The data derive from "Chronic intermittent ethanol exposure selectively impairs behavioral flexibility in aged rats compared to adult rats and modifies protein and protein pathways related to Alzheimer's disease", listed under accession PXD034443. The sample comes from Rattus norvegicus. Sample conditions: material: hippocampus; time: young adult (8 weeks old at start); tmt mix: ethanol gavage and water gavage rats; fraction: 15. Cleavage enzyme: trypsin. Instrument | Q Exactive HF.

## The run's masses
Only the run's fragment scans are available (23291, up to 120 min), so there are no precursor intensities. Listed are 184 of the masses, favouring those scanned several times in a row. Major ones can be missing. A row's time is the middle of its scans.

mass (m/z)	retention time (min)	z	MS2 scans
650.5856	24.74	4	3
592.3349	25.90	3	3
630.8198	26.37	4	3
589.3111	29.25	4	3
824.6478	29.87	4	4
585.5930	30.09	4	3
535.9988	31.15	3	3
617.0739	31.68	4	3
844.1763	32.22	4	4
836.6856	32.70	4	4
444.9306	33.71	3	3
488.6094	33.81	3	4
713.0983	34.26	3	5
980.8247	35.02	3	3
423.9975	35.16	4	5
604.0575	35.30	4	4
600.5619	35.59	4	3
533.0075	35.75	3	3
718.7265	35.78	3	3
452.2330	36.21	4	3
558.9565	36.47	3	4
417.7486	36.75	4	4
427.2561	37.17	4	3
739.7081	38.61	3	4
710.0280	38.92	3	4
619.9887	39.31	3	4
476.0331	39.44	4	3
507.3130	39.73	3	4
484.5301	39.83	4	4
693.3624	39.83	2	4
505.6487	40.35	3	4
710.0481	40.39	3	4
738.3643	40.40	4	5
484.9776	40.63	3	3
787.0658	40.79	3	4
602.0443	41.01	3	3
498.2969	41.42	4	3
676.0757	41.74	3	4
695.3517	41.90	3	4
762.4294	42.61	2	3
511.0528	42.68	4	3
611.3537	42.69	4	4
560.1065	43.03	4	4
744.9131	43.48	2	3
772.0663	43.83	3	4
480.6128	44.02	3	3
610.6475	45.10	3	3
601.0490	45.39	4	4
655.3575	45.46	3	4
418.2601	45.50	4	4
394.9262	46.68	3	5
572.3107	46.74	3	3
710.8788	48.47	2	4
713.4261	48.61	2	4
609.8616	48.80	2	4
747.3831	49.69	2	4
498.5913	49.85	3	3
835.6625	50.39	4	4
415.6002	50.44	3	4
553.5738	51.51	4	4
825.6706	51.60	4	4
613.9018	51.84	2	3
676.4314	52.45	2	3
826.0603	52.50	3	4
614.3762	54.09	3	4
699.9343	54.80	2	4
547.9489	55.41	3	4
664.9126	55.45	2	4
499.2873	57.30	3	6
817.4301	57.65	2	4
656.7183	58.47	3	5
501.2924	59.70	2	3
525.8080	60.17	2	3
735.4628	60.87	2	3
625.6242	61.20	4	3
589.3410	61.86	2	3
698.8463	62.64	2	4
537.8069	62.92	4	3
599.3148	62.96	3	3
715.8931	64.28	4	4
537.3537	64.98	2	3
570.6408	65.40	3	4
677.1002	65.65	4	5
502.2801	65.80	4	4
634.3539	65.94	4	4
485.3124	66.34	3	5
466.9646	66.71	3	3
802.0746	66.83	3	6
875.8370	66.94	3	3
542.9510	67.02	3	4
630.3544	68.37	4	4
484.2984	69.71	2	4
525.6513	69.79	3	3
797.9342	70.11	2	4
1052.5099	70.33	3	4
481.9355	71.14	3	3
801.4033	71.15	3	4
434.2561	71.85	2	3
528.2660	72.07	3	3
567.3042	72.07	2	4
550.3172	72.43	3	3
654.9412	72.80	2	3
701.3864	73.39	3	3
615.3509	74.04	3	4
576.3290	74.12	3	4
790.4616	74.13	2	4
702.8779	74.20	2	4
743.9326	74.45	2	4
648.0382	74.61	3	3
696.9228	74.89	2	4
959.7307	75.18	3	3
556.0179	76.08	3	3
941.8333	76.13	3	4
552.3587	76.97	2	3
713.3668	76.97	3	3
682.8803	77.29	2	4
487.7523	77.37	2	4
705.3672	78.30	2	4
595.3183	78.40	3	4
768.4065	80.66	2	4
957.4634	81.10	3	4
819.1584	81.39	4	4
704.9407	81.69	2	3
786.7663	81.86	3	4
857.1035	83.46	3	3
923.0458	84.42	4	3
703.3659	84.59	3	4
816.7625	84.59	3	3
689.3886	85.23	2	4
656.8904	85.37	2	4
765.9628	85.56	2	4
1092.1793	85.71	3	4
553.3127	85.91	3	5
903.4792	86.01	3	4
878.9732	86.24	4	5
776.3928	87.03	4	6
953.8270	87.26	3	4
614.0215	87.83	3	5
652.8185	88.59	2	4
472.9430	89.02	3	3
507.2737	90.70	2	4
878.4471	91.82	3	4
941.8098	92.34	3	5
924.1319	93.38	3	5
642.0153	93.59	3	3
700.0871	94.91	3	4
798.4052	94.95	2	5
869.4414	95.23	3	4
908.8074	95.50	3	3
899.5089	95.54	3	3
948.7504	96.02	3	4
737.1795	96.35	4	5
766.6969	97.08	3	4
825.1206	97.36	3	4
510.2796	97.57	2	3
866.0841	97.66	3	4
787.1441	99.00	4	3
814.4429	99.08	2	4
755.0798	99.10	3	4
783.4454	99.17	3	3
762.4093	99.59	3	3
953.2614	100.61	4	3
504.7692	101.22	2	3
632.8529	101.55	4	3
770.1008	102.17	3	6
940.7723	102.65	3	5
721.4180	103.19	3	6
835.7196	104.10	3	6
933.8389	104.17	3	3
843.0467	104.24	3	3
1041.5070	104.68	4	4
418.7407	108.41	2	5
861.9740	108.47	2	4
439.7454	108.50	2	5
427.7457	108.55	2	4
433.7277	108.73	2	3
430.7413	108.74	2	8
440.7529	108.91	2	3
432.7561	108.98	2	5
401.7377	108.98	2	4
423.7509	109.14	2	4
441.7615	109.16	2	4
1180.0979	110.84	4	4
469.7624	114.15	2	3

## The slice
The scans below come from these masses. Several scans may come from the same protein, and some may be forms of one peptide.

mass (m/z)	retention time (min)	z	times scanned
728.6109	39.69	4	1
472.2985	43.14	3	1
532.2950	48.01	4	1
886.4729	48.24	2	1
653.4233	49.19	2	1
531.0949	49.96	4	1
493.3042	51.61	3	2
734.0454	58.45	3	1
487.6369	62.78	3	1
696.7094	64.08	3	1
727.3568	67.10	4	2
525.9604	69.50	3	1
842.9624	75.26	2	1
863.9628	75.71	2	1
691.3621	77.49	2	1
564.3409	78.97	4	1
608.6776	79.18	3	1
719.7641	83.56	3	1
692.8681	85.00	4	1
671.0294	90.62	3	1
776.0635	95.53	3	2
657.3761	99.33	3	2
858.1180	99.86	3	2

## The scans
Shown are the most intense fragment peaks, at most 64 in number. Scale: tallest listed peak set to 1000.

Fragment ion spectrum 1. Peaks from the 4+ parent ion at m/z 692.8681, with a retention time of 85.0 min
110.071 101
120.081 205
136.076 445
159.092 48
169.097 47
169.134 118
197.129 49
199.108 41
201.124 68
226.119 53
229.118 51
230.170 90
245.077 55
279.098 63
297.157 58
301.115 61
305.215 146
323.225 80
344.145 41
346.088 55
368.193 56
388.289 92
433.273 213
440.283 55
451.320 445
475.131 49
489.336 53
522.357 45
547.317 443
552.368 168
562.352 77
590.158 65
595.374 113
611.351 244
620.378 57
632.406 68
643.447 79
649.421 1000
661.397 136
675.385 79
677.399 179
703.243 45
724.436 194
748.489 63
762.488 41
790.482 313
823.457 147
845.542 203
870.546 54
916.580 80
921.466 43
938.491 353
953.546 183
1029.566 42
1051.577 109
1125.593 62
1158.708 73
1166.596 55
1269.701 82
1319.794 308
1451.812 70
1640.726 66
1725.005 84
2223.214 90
Top hit: (tmtpro)-QNLYDLDEDDDIVAPVPTK(tmtpro) (secure)
Source protein: Polymerase delta-interacting protein 3 (Poldip3, A6HT84)
Labelled peaks:
136.076	Y immonium
169.097	int. AP
169.134	int. PV-CO
197.129	int. PV
199.108	int. PT
201.124	int. DL-CO
229.118	int. DL
245.077	int. DE
279.098	int. YD
305.215	intact tag
344.145	int. DLD
346.088	int. DDD
433.273	b1
451.320	y1
475.131	int. DEDD
547.317	b2
552.368	y2
632.406	a3
649.421	y3
748.489	y4
823.457	b4
845.542	y5
916.580	y6
921.466	b5-NH3
938.491	b5
1051.577	b6
1166.596	b7
1640.726	b11

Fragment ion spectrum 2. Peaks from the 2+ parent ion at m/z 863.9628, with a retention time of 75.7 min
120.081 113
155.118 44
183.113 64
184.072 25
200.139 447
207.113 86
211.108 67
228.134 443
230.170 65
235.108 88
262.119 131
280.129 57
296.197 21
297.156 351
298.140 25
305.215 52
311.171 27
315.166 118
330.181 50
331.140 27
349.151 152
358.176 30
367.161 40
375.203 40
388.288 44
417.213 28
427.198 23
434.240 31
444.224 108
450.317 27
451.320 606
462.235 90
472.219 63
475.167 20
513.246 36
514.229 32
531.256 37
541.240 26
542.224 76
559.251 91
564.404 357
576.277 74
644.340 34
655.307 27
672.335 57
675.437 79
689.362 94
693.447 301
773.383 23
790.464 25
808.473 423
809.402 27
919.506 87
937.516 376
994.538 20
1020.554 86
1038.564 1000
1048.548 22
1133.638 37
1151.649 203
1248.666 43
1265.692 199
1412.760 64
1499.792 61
Top hit: NLSFNITEDELK(tmtpro) (secure)
Source protein: Nucleolin (Ncl, P13383)
Labelled peaks:
120.081	F immonium
200.139	a2
207.113	int. SF-CO
211.108	b2-NH3
228.134	b2
235.108	int. SF
262.119	int. FN
297.156	b3-H2O
298.140	b3-NH3
305.215	intact tag
315.166	b3
331.140	int. SFN-H2O
349.151	int. SFN
375.203	int. FNI
434.240	a4
444.224	b4-H2O
451.320	y1
462.235	b4
475.167	int. TEDE
559.251	b5-NH3
564.404	y2
576.277	b5
672.335	b6-NH3
675.437	y3-H2O
689.362	b6
693.447	y3
773.383	b7-NH3
790.464	y4-H2O
808.473	y4
919.506	y5-H2O
937.516	y5
1020.554	y6-H2O
1038.564	y6
1133.638	y7-H2O
1151.649	y7
1248.666	y8-NH3
1265.692	y8
1412.760	y9
1499.792	y10

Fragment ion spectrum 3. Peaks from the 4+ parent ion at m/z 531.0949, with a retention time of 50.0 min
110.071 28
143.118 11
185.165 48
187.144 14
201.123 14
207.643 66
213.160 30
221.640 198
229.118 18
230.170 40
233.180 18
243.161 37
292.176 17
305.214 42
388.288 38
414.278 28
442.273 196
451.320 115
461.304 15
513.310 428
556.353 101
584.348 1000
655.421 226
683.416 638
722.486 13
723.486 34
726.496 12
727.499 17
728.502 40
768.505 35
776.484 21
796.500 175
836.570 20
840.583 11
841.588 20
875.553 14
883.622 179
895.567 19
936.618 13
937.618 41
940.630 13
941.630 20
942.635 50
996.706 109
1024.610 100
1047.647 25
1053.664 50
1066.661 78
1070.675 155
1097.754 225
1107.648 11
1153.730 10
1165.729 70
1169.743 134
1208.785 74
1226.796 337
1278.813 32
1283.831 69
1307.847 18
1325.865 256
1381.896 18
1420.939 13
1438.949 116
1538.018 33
Top hit: (tmtpro)-HAAVLVETIK(tmtpro)K(tmtpro) (secure)
Source protein: CLIP-associating protein 2 (Clasp2, Q99JD4)
Labelled peaks:
110.071	H immonium
185.165	int. VL-CO
201.123	int. VE-CO
213.160	int. VL
221.640	b1^2
229.118	int. VE
305.214	intact tag
414.278	a1
442.273	b1
451.320	y1
513.310	b2
556.353	a3
584.348	b3
655.421	a4
683.416	b4
768.505	a5
776.484	int. ETIK(tmtpro)
796.500	b5
883.622	y2
895.567	b6
996.706	y3
1024.610	b7
1097.754	y4
1107.648	b8-H2O
1208.785	y5-H2O
1226.796	y5
1307.847	y6-H2O
1325.865	y6
1420.939	y7-H2O
1438.949	y7
1538.018	y8

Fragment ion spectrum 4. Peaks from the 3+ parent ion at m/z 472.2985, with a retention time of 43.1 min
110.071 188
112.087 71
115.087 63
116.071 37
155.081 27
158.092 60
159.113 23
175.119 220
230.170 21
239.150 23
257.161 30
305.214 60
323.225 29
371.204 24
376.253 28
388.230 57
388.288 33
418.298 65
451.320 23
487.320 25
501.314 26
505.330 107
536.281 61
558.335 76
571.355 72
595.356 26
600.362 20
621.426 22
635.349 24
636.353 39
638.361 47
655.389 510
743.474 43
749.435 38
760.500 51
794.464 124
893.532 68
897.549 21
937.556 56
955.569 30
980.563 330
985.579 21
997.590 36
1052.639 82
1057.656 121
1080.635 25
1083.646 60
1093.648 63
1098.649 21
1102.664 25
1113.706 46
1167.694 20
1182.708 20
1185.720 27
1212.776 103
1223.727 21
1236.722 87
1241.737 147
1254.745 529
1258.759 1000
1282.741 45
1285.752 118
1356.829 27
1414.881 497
Top hit: (tmtpro)-LSVRPGIGGVR (secure)
Source protein: Polymerase delta-interacting protein 3 (Poldip3, A6HT84)
Labelled peaks:
112.087	R-NH3 immonium
158.092	y1-NH3
175.119	y1
257.161	y2-NH3
305.214	intact tag
371.204	y4-NH3
388.230	y4
418.298	b1
487.320	b2-H2O
501.314	y5
505.330	b2
558.335	y6
571.355	b9^2
638.361	y7-NH3
655.389	y7
743.474	b4-NH3
760.500	b4
794.464	y8-NH3
893.532	y9-NH3
897.549	b6-NH3
980.563	y10-NH3
997.590	y10
1414.881	prec

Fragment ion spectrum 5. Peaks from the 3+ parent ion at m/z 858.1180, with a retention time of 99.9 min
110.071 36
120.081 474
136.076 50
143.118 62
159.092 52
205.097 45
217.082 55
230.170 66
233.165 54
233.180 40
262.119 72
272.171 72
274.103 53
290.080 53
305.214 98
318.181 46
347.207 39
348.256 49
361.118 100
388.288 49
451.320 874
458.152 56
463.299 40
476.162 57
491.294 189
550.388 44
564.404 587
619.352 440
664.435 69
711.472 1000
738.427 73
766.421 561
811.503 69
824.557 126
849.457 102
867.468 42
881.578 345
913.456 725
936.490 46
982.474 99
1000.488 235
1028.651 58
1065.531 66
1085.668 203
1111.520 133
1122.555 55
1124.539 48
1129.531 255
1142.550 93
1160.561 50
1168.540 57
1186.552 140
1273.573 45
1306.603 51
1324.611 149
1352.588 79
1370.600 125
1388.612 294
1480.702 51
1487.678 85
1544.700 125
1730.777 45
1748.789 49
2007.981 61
Top hit: (tmtpro)-WQFM(ox)SEGSDVGFGIFLK(tmtpro) (secure)
Source protein: SEC14-like protein 2 (Sec14l2, Q99MS0)
Labelled peaks:
120.081	F immonium
159.092	W immonium
205.097	int. GF
217.082	int. SE
262.119	int. GFG
274.103	int. SEG
305.214	intact tag
318.181	int. FGI
451.320	y1
463.299	a1
491.294	b1
564.404	y2
619.352	b2
711.472	y3
738.427	a3
766.421	b3
824.557	y4
849.457	b4-CH4SO
881.578	y5
913.456	b4
936.490	b5-CH4SO
982.474	b5-H2O
1000.488	b5
1028.651	y6
1065.531	b6-CH4SO
1085.668	y7
1111.520	b6-H2O
1122.555	b7-CH4SO
1129.531	b6
1168.540	b7-H2O
1186.552	b7
1273.573	b8
1324.611	b9-CH4SO
1370.600	b9-H2O
1388.612	b9
1480.702	b11-CH4SO
1487.678	b10
1544.700	b11
1730.777	b13-H2O
1748.789	b13

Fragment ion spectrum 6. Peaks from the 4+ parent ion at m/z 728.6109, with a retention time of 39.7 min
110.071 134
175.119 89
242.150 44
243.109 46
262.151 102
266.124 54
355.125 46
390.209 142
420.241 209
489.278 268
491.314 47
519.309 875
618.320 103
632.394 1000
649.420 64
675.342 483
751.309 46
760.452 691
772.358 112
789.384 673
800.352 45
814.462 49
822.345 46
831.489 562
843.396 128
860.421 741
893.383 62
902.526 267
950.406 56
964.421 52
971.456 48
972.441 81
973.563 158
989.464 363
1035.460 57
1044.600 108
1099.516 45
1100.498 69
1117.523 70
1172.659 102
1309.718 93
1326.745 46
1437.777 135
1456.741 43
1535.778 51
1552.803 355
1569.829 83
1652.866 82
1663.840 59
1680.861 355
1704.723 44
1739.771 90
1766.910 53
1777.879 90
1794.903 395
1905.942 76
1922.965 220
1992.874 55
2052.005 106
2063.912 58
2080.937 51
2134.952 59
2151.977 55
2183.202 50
Top hit: (tmtpro)-DVLQAAAAQHQDQNQEANGEVQSR (secure)
Source protein: Golgin A3 (Golga3, D3ZLD5)
Labelled peaks:
110.071	H immonium
175.119	y1
242.150	int. LQ
243.109	int. QN
262.151	y2
266.124	int. QH
390.209	y3
420.241	b1
489.278	y4
491.314	a2
519.309	b2
618.320	y5
632.394	b3
675.342	y6
760.452	b4
772.358	y7-NH3
789.384	y7
814.462	b5-NH3
831.489	b5
843.396	y8-NH3
860.421	y8
902.526	b6
971.456	y9-H2O
972.441	y9-NH3
973.563	b7
989.464	y9
1044.600	b8
1099.516	y10-H2O
1100.498	y10-NH3
1117.523	y10
1172.659	b9
1309.718	b10
1437.777	b11
1535.778	b12-NH3
1552.803	b12
1652.866	a13
1663.840	b13-NH3
1680.861	b13
1739.771	y15
1766.910	a14
1777.879	b14-NH3
1794.903	b14
1905.942	b15-NH3
1922.965	b15
1992.874	y18-NH3
2052.005	b16
2063.912	y19-NH3
2080.937	y19
2134.952	y20-NH3
2151.977	y20

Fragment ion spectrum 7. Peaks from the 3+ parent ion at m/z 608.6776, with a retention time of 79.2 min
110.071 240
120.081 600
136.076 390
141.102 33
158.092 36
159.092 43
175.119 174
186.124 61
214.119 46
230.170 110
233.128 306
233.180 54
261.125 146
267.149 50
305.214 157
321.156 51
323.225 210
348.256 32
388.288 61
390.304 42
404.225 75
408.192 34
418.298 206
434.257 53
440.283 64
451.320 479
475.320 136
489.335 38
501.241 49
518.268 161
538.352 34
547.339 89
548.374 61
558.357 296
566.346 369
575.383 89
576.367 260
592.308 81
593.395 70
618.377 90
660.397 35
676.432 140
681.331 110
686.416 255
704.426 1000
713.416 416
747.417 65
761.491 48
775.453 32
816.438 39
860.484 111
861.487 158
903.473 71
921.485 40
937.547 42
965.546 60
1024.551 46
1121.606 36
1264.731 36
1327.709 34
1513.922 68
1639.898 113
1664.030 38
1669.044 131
Top hit: (tmtpro)-LGTQPYFFDK(tmtpro) (secure)
Source protein: Metaxin-2 (Mtx2, F7FAZ7)
Labelled peaks:
120.081	F immonium
136.076	Y immonium
233.128	int. PY-CO
261.125	int. PY
305.214	intact tag
390.304	a1
408.192	int. PYF
418.298	b1
451.320	y1
475.320	b2
548.374	a3
558.357	b3-H2O
566.346	y2
576.367	b3
676.432	a4
686.416	b4-H2O
704.426	b4
713.416	y3
860.484	y4

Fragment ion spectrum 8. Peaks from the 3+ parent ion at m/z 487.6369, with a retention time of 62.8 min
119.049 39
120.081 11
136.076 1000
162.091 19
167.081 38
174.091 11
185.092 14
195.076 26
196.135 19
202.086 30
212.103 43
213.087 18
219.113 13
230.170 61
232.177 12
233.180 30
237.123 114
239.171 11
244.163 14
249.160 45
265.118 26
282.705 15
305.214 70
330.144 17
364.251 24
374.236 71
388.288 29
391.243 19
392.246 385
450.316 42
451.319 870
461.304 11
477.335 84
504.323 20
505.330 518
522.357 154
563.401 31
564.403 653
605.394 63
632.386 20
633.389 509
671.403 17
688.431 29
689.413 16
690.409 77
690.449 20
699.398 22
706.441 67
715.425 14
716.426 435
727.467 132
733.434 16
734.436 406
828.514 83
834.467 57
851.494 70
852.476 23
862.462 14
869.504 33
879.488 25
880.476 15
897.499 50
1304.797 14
Top hit: (tmtpro)-SLQTYLK(tmtpro) (secure)
Source protein: CLIP-associating protein 2 (Clasp2, Q99JD4)
Labelled peaks:
136.076	Y immonium
237.123	int. TY-CO
265.118	int. TY
282.705	y2^2
305.214	intact tag
364.251	a1
392.246	b1
451.319	y1
477.335	a2
505.330	b2
564.403	y2
605.394	a3
633.389	b3
706.441	a4
716.426	b4-H2O
727.467	y3
734.436	b4
828.514	y4
869.504	a5
879.488	b5-H2O
880.476	b5-NH3
897.499	b5

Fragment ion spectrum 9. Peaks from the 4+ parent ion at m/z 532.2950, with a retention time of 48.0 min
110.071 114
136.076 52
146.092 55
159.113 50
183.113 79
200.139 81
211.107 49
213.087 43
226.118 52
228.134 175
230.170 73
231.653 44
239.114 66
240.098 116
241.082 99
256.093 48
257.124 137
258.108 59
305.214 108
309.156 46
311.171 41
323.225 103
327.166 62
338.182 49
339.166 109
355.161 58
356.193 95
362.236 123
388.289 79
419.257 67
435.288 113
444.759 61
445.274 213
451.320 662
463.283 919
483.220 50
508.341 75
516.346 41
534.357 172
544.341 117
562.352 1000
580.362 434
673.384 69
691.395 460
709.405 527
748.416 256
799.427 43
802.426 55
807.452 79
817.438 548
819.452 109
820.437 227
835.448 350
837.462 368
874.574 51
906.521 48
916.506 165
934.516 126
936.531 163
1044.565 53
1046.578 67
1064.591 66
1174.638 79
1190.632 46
Top hit: (tmtpro)-GTVEGSVQQVQEEK(tmtpro) (secure)
Source protein: PHD finger protein 24 (Phf24, A0A8I6GMB9)
Labelled peaks:
200.139	int. VQ-CO
228.134	int. VQ
240.098	int. QE-H2O
257.124	int. QQ
258.108	int. QE
305.214	intact tag
356.193	int. VQQ
362.236	b1
435.288	a2
445.274	b2-H2O
451.320	y1
463.283	b2
534.357	a3
544.341	b3-H2O
562.352	b3
580.362	y2
673.384	b4-H2O
691.395	b4
709.405	y3
748.416	b5
807.452	a6
817.438	b6-H2O
819.452	y4-H2O
820.437	y4-NH3
835.448	b6
837.462	y4
906.521	a7
916.506	b7-H2O
934.516	b7
936.531	y5
1044.565	b8-H2O
1046.578	y6-H2O
1064.591	y6
1174.638	y7-H2O
1190.632	b9

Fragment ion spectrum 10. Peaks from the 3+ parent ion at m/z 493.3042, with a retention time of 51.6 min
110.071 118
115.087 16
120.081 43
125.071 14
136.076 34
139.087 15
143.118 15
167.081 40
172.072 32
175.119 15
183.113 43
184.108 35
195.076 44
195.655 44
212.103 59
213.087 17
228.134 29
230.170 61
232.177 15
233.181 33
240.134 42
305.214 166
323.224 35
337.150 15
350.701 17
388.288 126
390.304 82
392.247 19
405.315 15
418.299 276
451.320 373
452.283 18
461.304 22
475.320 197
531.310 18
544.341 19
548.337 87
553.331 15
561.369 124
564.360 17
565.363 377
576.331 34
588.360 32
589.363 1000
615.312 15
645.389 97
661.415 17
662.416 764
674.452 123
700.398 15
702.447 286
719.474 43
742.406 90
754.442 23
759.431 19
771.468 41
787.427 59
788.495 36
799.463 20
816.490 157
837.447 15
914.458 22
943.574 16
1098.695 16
Top hit: (tmtpro)-IGNLNPNK(tmtpro) (secure)
Source protein: Nucleolin (Ncl, P13383)
Labelled peaks:
172.072	int. GN
184.108	int. NP-CO
212.103	int. NP
228.134	int. NL
305.214	intact tag
390.304	a1
418.299	b1
451.320	y1
475.320	b2
548.337	y2-NH3
561.369	a3
565.363	y2
589.363	b3
645.389	y3-NH3
662.416	y3
674.452	a4
702.447	b4
759.431	y4-NH3
788.495	a5
799.463	b5-NH3
816.490	b5

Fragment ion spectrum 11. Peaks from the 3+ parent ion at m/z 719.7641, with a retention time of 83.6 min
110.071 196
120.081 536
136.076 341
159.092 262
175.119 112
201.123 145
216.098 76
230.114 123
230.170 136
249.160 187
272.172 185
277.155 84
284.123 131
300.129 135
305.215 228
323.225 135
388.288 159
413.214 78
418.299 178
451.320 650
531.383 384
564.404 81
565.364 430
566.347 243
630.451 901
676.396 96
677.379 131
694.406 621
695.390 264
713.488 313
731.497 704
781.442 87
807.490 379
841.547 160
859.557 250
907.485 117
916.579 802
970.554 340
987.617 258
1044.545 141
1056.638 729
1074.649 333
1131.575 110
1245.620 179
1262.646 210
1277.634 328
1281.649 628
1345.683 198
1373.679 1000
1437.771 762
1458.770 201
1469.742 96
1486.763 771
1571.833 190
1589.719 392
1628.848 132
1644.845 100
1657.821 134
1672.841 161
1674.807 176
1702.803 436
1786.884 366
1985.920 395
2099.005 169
Top hit: (tmtpro)-LLVTQGASIYIENK(tmtpro) (secure)
Source protein: 26S proteasome non-ATPase regulatory subunit 10 (Psmd10, Q9Z2X3)
Labelled peaks:
136.076	Y immonium
201.123	int. VT
216.098	int. GAS
230.114	int. TQ
249.160	int. IY-CO
277.155	int. IY
305.215	intact tag
418.299	b1
451.320	y1
531.383	b2
565.364	y2
630.451	b3
676.396	y3-H2O
677.379	y3-NH3
694.406	y3
713.488	b4-H2O
731.497	b4
807.490	y4
841.547	b5-H2O
859.557	b5
916.579	b6
970.554	y5
987.617	b7
1056.638	b8-H2O
1074.649	b8

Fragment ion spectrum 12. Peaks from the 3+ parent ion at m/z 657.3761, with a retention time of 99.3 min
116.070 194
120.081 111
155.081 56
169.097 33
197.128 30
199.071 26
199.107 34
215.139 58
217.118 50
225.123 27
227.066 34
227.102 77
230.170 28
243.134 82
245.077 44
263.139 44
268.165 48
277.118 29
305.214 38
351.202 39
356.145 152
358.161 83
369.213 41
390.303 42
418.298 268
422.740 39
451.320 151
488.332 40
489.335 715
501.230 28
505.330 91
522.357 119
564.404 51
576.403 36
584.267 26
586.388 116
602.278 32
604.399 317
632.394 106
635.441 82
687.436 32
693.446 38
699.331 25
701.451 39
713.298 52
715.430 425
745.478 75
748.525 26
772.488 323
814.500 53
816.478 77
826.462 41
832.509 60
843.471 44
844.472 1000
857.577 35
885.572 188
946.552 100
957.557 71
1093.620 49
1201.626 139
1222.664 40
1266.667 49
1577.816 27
Top hit: (tmtpro)-ISVPALPGLTPSSTQTP (secure)
Source protein: N-acyl-aromatic-L-amino acid amidohydrolase (carboxylate-forming) (Acy3, Q5M876)
Labelled peaks:
116.070	y1
199.107	y2-H2O
217.118	y2
268.165	int. VPA
305.214	intact tag
369.213	int. PGLT
390.303	a1
418.298	b1
501.230	int. PSSTQ
505.330	b2
576.403	a3
586.388	b3-H2O
602.278	y6-H2O
604.399	b3
699.331	y7-H2O
701.451	b4
772.488	b5
857.577	a6
885.572	b6
Looks chimeric with: (tmtpro)-VLDLSNFEILAK(tmtpro), 3+, precursor 657.40. Ions: y1 451.320, y2 522.357, b3 632.394, y3 635.441, b4 745.478, y4 748.525, b5 832.509, b6 946.552, b7 1093.620, b8 1222.664

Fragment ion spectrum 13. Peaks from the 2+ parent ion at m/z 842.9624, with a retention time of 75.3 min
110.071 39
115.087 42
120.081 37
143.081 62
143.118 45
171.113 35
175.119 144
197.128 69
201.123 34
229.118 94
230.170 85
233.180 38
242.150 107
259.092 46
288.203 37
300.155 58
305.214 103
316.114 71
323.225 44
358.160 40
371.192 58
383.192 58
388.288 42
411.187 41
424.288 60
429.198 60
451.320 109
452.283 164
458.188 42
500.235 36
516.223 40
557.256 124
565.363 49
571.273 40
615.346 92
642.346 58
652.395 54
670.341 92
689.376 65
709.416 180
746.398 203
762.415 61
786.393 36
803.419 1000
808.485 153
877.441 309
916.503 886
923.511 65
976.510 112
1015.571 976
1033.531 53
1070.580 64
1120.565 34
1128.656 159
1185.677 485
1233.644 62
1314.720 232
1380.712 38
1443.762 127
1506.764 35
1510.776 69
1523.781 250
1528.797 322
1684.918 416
Top hit: (tmtpro)-FYFDVGSNK(tmtpro) (secure)
Source protein: Purine-rich element-binding protein gamma (Purg, A6IVT5)
Labelled peaks:
120.081	F immonium
305.214	intact tag
424.288	a1
451.320	y1
452.283	b1
565.363	y2
615.346	b2
652.395	y3
709.416	y4
762.415	b3
808.485	y5
877.441	b4
923.511	y6
976.510	b5
1033.531	b6
1070.580	y7
1120.565	b7
1233.644	y8
1684.918	prec

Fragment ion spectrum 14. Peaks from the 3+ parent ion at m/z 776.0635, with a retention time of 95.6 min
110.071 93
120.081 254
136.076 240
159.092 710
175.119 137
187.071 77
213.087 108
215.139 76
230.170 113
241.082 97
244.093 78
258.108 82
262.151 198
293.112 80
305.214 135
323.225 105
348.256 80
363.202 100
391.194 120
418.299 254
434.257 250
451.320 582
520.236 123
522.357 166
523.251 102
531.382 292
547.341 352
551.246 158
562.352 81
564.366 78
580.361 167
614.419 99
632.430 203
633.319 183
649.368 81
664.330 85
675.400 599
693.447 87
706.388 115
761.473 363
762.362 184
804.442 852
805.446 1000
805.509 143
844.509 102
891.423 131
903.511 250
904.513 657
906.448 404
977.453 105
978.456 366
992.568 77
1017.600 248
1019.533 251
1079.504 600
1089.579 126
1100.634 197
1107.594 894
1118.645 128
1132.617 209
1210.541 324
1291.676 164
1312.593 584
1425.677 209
Top hit: (tmtpro)-ELQEVITMTSQELEESR (secure)
Source protein: Golgin A3 (Golga3, D3ZLD5)
Labelled peaks:
175.119	y1
262.151	y2
305.214	intact tag
391.194	y3
434.257	b1
520.236	y4
547.341	b2
633.319	y5
675.400	b3
762.362	y6
804.442	b4
903.511	b5
977.453	y8

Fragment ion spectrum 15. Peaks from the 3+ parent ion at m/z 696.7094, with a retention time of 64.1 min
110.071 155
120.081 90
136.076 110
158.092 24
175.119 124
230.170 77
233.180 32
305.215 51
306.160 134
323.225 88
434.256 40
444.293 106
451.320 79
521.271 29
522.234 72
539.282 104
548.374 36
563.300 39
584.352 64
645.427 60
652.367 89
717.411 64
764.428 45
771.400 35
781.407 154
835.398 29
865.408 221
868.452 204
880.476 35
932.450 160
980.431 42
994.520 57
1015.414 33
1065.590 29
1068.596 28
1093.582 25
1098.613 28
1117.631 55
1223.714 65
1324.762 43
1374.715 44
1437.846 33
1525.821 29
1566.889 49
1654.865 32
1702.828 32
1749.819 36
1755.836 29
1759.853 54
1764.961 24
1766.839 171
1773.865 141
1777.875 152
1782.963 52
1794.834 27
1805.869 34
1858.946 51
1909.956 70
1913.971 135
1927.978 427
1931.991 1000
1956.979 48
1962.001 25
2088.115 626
Top hit: (tmtpro)-EELK(tmtpro)DTLESEMR (secure)
Source protein: DnaJ heat shock protein family (Hsp40) member C13 (Dnajc13, A0A8I6AFJ7)
Labelled peaks:
158.092	y1-NH3
175.119	y1
305.215	intact tag
306.160	y2
434.256	b1
522.234	y4
563.300	b2
865.408	y7
980.431	y8
1223.714	b5
1324.762	b6
1437.846	b7
1525.821	y10
1566.889	b8
1654.865	y11
1764.961	b10-H2O
1782.963	b10
2088.115	prec

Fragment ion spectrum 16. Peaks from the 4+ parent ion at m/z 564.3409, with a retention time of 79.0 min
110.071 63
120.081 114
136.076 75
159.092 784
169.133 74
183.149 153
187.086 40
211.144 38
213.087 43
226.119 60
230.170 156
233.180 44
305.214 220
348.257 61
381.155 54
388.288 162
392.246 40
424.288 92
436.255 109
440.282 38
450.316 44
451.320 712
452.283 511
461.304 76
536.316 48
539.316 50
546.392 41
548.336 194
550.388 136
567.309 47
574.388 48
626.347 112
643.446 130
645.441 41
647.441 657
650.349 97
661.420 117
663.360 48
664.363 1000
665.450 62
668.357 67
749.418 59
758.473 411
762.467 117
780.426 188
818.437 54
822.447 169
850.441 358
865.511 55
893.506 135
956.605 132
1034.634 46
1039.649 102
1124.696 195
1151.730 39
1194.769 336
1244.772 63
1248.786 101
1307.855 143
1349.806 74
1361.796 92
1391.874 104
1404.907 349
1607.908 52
Top hit: (tmtpro)-FPDWPIK(tmtpro)DPVK(tmtpro) (secure)
Source protein: DnaJ heat shock protein family (Hsp40) member C13 (Dnajc13, A0A8I6AFJ7)
Labelled peaks:
120.081	F immonium
159.092	W immonium
183.149	int. PI-CO
211.144	int. PI
213.087	int. PD
305.214	intact tag
424.288	a1
451.320	y1
452.283	b1
546.392	int. IK(tmtpro)
548.336	int. K(tmtpro)D
550.388	y2
643.446	int. PIK(tmtpro)
647.441	y3
661.420	int. IK(tmtpro)D
664.363	b3
758.473	int. PIK(tmtpro)D
762.467	y4
822.447	a4
850.441	b4
893.506	b10-H2O^2
1194.769	y5
1307.855	y6
1404.907	y7
1607.908	b8

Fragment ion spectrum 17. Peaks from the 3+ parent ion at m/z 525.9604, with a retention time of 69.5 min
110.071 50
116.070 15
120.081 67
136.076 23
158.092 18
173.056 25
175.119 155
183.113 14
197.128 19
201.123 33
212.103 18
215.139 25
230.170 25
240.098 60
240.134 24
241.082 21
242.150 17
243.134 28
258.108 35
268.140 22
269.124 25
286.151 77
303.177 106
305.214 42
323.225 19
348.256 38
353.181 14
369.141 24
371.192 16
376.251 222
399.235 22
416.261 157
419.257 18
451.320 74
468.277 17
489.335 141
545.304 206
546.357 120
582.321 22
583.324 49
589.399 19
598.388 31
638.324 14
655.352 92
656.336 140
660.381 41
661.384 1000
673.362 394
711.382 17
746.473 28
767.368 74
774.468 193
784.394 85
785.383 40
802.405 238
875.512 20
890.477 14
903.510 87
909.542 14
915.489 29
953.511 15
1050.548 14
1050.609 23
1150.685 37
Top hit: (tmtpro)-ALGDLEQEIQR (secure)
Source protein: Multimerin 2 (Mmrn2, A0A8I6GHU7)
Labelled peaks:
158.092	y1-NH3
173.056	int. GD
175.119	y1
215.139	int. LE-CO
240.098	int. EQ-H2O
242.150	int. IQ
243.134	int. LE
258.108	int. EQ
286.151	y2-NH3
303.177	y2
305.214	intact tag
348.256	a1
353.181	int. LEQ-H2O
371.192	int. LEQ
376.251	b1
399.235	y3-NH3
416.261	y3
489.335	b2
545.304	y4
546.357	b3
655.352	y5-H2O
656.336	y5-NH3
661.384	b4
673.362	y5
746.473	a5
774.468	b5
784.394	y6-H2O
785.383	y6-NH3
802.405	y6
875.512	a6
903.510	b6
915.489	y7

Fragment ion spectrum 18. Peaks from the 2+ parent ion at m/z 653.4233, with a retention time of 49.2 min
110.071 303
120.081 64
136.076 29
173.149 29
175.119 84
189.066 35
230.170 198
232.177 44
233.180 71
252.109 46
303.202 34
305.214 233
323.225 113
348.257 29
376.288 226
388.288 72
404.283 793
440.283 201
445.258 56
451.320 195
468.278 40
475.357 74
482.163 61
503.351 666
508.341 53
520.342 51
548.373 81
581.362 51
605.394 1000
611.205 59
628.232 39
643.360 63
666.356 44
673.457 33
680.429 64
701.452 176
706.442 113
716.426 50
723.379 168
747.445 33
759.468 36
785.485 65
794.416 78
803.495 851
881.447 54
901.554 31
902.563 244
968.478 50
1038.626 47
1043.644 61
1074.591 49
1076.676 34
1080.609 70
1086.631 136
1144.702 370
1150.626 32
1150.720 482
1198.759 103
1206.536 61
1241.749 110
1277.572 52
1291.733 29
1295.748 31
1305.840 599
Top hit: (tmtpro)-VVPTPGK(tmtpro) (secure)
Source protein: Nucleolin (Ncl, P13383)
Labelled peaks:
305.214	intact tag
376.288	a1
404.283	b1
451.320	y1
475.357	a2
503.351	b2
508.341	y2
605.394	y3
673.457	a4
701.452	b4
706.442	y4
785.485	y5-H2O
803.495	y5
902.563	y6
1305.840	prec

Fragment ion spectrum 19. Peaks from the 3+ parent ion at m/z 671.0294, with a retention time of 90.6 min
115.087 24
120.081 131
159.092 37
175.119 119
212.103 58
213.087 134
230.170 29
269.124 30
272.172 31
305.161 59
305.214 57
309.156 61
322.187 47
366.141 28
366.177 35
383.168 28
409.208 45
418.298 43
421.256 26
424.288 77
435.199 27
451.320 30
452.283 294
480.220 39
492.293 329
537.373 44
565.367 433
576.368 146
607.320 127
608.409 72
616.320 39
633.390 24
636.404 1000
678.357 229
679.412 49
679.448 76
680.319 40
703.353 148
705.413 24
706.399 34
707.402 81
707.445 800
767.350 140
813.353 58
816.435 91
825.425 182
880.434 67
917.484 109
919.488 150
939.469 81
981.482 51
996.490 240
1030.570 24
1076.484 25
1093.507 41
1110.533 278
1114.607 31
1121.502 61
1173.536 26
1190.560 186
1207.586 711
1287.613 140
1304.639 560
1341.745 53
Top hit: (tmtpro)-FLAAPPNGNFADAVFR (secure)
Source protein: DnaJ heat shock protein family (Hsp40) member C13 (Dnajc13, A0A8I6AFJ7)
Labelled peaks:
120.081	F immonium
175.119	y1
212.103	int. PN
269.124	int. PNG
305.161	y2-NH3
305.214	intact tag
309.156	int. PPN
322.187	y2
366.177	int. PPNG
383.168	int. PNGN
421.256	y3
424.288	a1
452.283	b1
480.220	int. PPNGN
492.293	y4
537.373	a2
565.367	b2
607.320	y5
608.409	a3
636.404	b3
678.357	y6
679.448	a4
707.445	b4
825.425	y7
939.469	y8
996.490	y9
1093.507	y10-NH3
1110.533	y10
1190.560	y11-NH3
1207.586	y11
1287.613	y12-NH3
1304.639	y12
Looks chimeric with: (tmtpro)-LTGMPDLTLSFM(ox)NPR, 3+, precursor 671.69. Ions: y2 272.172, b3 576.368, y5 680.319, y6 767.350, y7 880.434, b6 919.488, y8 981.482

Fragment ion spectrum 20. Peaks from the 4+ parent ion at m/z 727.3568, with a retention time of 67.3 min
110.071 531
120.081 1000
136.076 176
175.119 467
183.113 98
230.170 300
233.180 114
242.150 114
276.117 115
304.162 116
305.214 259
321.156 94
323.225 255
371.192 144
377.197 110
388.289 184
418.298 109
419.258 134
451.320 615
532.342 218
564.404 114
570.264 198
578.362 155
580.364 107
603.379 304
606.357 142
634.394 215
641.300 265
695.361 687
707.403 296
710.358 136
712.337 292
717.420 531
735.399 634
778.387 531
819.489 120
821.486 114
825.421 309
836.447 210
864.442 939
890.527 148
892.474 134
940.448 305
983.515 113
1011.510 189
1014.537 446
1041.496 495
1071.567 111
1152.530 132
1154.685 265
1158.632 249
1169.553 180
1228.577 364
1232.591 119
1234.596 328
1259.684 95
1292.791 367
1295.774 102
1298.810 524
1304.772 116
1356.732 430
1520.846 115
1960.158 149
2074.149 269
Top hit: no peptide assigned

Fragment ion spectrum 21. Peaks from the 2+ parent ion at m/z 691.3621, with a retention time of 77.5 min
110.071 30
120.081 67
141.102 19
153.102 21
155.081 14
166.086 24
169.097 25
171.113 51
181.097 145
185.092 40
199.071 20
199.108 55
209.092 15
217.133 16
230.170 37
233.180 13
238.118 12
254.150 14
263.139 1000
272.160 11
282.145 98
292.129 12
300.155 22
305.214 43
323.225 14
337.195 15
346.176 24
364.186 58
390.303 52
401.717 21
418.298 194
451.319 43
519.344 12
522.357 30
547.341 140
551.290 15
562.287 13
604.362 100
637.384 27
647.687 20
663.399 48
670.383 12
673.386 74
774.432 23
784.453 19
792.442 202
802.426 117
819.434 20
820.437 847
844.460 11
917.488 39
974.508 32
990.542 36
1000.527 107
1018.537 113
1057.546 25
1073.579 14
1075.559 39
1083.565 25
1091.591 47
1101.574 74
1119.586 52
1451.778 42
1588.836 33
Top hit: (tmtpro)-IEGSEPTTPF (secure)
Source protein: Nucleolin (Ncl, P13383)
Labelled peaks:
120.081	F immonium
166.086	y1
171.113	int. PT-CO
181.097	int. PT-H2O
199.108	int. PT
263.139	y2
282.145	int. PTT-H2O
300.155	int. PTT
305.214	intact tag
346.176	y3-H2O
364.186	y3
390.303	a1
418.298	b1
519.344	a2
547.341	b2
562.287	y5
604.362	b3
673.386	b4-H2O
792.442	a5
802.426	b5-H2O
820.437	b5
917.488	b6
990.542	a7
1000.527	b7-H2O
1018.537	b7
1091.591	a8
1101.574	b8-H2O
1119.586	b8

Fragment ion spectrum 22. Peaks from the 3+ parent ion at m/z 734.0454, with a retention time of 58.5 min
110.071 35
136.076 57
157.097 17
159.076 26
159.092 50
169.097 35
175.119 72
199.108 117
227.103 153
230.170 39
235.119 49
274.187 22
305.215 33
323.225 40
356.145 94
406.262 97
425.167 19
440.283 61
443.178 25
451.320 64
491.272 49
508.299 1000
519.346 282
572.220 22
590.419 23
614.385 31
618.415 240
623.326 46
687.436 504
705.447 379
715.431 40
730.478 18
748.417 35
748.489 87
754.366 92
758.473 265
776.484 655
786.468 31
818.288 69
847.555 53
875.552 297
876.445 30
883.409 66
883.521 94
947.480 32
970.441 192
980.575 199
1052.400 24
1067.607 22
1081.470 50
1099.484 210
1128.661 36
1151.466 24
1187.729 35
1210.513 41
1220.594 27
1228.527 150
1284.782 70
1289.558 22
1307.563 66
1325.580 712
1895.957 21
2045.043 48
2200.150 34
Top hit: (tmtpro)-TLVSAVPEESEMDPHVR (secure)
Source protein: Dedicator of cytokinesis 7 (Dock7, A0A8I6ACL2)
Labelled peaks:
110.071	H immonium
159.076	int. SA
175.119	y1
199.108	int. PE-CO
227.103	int. PE
235.119	int. PH
274.187	y2
305.215	intact tag
356.145	int. PEE
406.262	b1
443.178	int. PEES
491.272	y4-NH3
508.299	y4
519.346	b2
572.220	int. PEESE
590.419	a3
618.415	b3
623.326	y5
687.436	b4-H2O
705.447	b4
748.489	a5
754.366	y6
758.473	b5-H2O
776.484	b5
847.555	a6
875.552	b6
883.409	y7
970.441	y8
1081.470	y9-H2O
1099.484	y9
1210.513	y10-H2O
1228.527	y10
1307.563	y11-H2O
1325.580	y11

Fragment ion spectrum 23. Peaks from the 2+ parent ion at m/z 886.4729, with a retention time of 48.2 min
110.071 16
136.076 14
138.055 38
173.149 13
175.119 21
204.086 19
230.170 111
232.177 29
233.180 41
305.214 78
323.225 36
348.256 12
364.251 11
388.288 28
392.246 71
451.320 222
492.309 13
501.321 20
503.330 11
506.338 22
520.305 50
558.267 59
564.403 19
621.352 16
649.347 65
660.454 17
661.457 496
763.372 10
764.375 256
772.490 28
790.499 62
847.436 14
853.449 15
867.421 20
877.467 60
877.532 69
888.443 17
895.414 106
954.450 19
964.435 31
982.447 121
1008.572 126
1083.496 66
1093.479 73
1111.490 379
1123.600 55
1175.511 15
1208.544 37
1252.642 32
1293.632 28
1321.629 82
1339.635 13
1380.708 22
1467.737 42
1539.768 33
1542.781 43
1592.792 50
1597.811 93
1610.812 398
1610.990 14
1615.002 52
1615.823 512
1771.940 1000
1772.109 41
Top hit: (tmtpro)-SQEDMSEPLK(tmtpro) (secure)
Source protein: CLIP-associating protein 2 (Clasp2, Q99JD4)
Labelled peaks:
305.214	intact tag
364.251	a1
392.246	b1
451.320	y1
492.309	a2
520.305	b2
564.403	y2
621.352	a3
649.347	b3
661.457	y3
764.375	b4
772.490	y4-H2O
790.499	y4
867.421	a5
877.467	prec-H2O^2
877.532	y5
895.414	b5
954.450	a6
964.435	b6-H2O
982.447	b6
1008.572	y6
1083.496	a7
1093.479	b7-H2O
1111.490	b7
1123.600	y7
1208.544	b8
1252.642	y8
1293.632	a9
1321.629	b9
1380.708	y9
1771.940	prec

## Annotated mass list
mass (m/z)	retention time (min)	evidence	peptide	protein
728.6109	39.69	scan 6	(tmtpro)-DVLQAAAAQHQDQNQEANGEVQSR	Golga3
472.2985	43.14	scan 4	(tmtpro)-LSVRPGIGGVR	Poldip3
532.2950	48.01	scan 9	(tmtpro)-GTVEGSVQQVQEEK(tmtpro)	Phf24
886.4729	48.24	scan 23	(tmtpro)-SQEDMSEPLK(tmtpro)	Clasp2
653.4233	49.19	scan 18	(tmtpro)-VVPTPGK(tmtpro)	Ncl
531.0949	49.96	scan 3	(tmtpro)-HAAVLVETIK(tmtpro)K(tmtpro)	Clasp2
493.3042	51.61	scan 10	(tmtpro)-IGNLNPNK(tmtpro)	Ncl
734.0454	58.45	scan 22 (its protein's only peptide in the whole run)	(tmtpro)-TLVSAVPEESEMDPHVR	Dock7 (rests on one peptide)
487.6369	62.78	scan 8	(tmtpro)-SLQTYLK(tmtpro)	Clasp2
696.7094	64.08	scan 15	(tmtpro)-EELK(tmtpro)DTLESEMR	Dnajc13
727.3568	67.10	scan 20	not assigned	-
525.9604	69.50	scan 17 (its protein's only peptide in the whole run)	(tmtpro)-ALGDLEQEIQR	Mmrn2 (rests on one peptide)
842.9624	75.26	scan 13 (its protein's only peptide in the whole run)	(tmtpro)-FYFDVGSNK(tmtpro)	Purg (rests on one peptide)
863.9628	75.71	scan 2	NLSFNITEDELK(tmtpro)	Ncl
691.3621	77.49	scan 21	(tmtpro)-IEGSEPTTPF	Ncl
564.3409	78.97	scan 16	(tmtpro)-FPDWPIK(tmtpro)DPVK(tmtpro)	Dnajc13
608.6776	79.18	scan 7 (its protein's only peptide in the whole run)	(tmtpro)-LGTQPYFFDK(tmtpro)	Mtx2 (rests on one peptide)
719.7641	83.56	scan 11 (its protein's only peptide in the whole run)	(tmtpro)-LLVTQGASIYIENK(tmtpro)	Psmd10 (rests on one peptide)
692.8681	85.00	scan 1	(tmtpro)-QNLYDLDEDDDIVAPVPTK(tmtpro)	Poldip3
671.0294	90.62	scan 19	(tmtpro)-FLAAPPNGNFADAVFR	Dnajc13
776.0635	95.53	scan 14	(tmtpro)-ELQEVITMTSQELEESR	Golga3
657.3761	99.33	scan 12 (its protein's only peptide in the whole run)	(tmtpro)-ISVPALPGLTPSSTQTP	Acy3 (rests on one peptide)
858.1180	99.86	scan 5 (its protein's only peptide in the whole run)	(tmtpro)-WQFM(ox)SEGSDVGFGIFLK(tmtpro)	Sec14l2 (rests on one peptide)

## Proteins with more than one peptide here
- Scans 1 and 4: 2 peptides of Polymerase delta-interacting protein 3 (Poldip3, A6HT84). These scans cover residues 21-31 and 179-197 of its 420 residues.
- Scans 2, 10, 18 and 21: 4 peptides of Nucleolin (Ncl, P13383). These scans cover residues 103-109, 302-311, 315-322 and 403-414 of its 713 residues.
- Scans 3, 8 and 23: 3 peptides of CLIP-associating protein 2 (Clasp2, Q99JD4). These scans cover residues 257-267, 309-315 and 947-956 of its 1286 residues.
- Scans 6 and 14: 2 peptides of Golgin A3 (Golga3, D3ZLD5). These scans cover residues 359-382 and 1060-1076 of its 1487 residues.
- Scans 15, 16 and 19: 3 peptides of DnaJ heat shock protein family (Hsp40) member C13 (Dnajc13, A0A8I6AFJ7). These scans cover residues 361-376, 790-801 and 1275-1285 of its 2251 residues.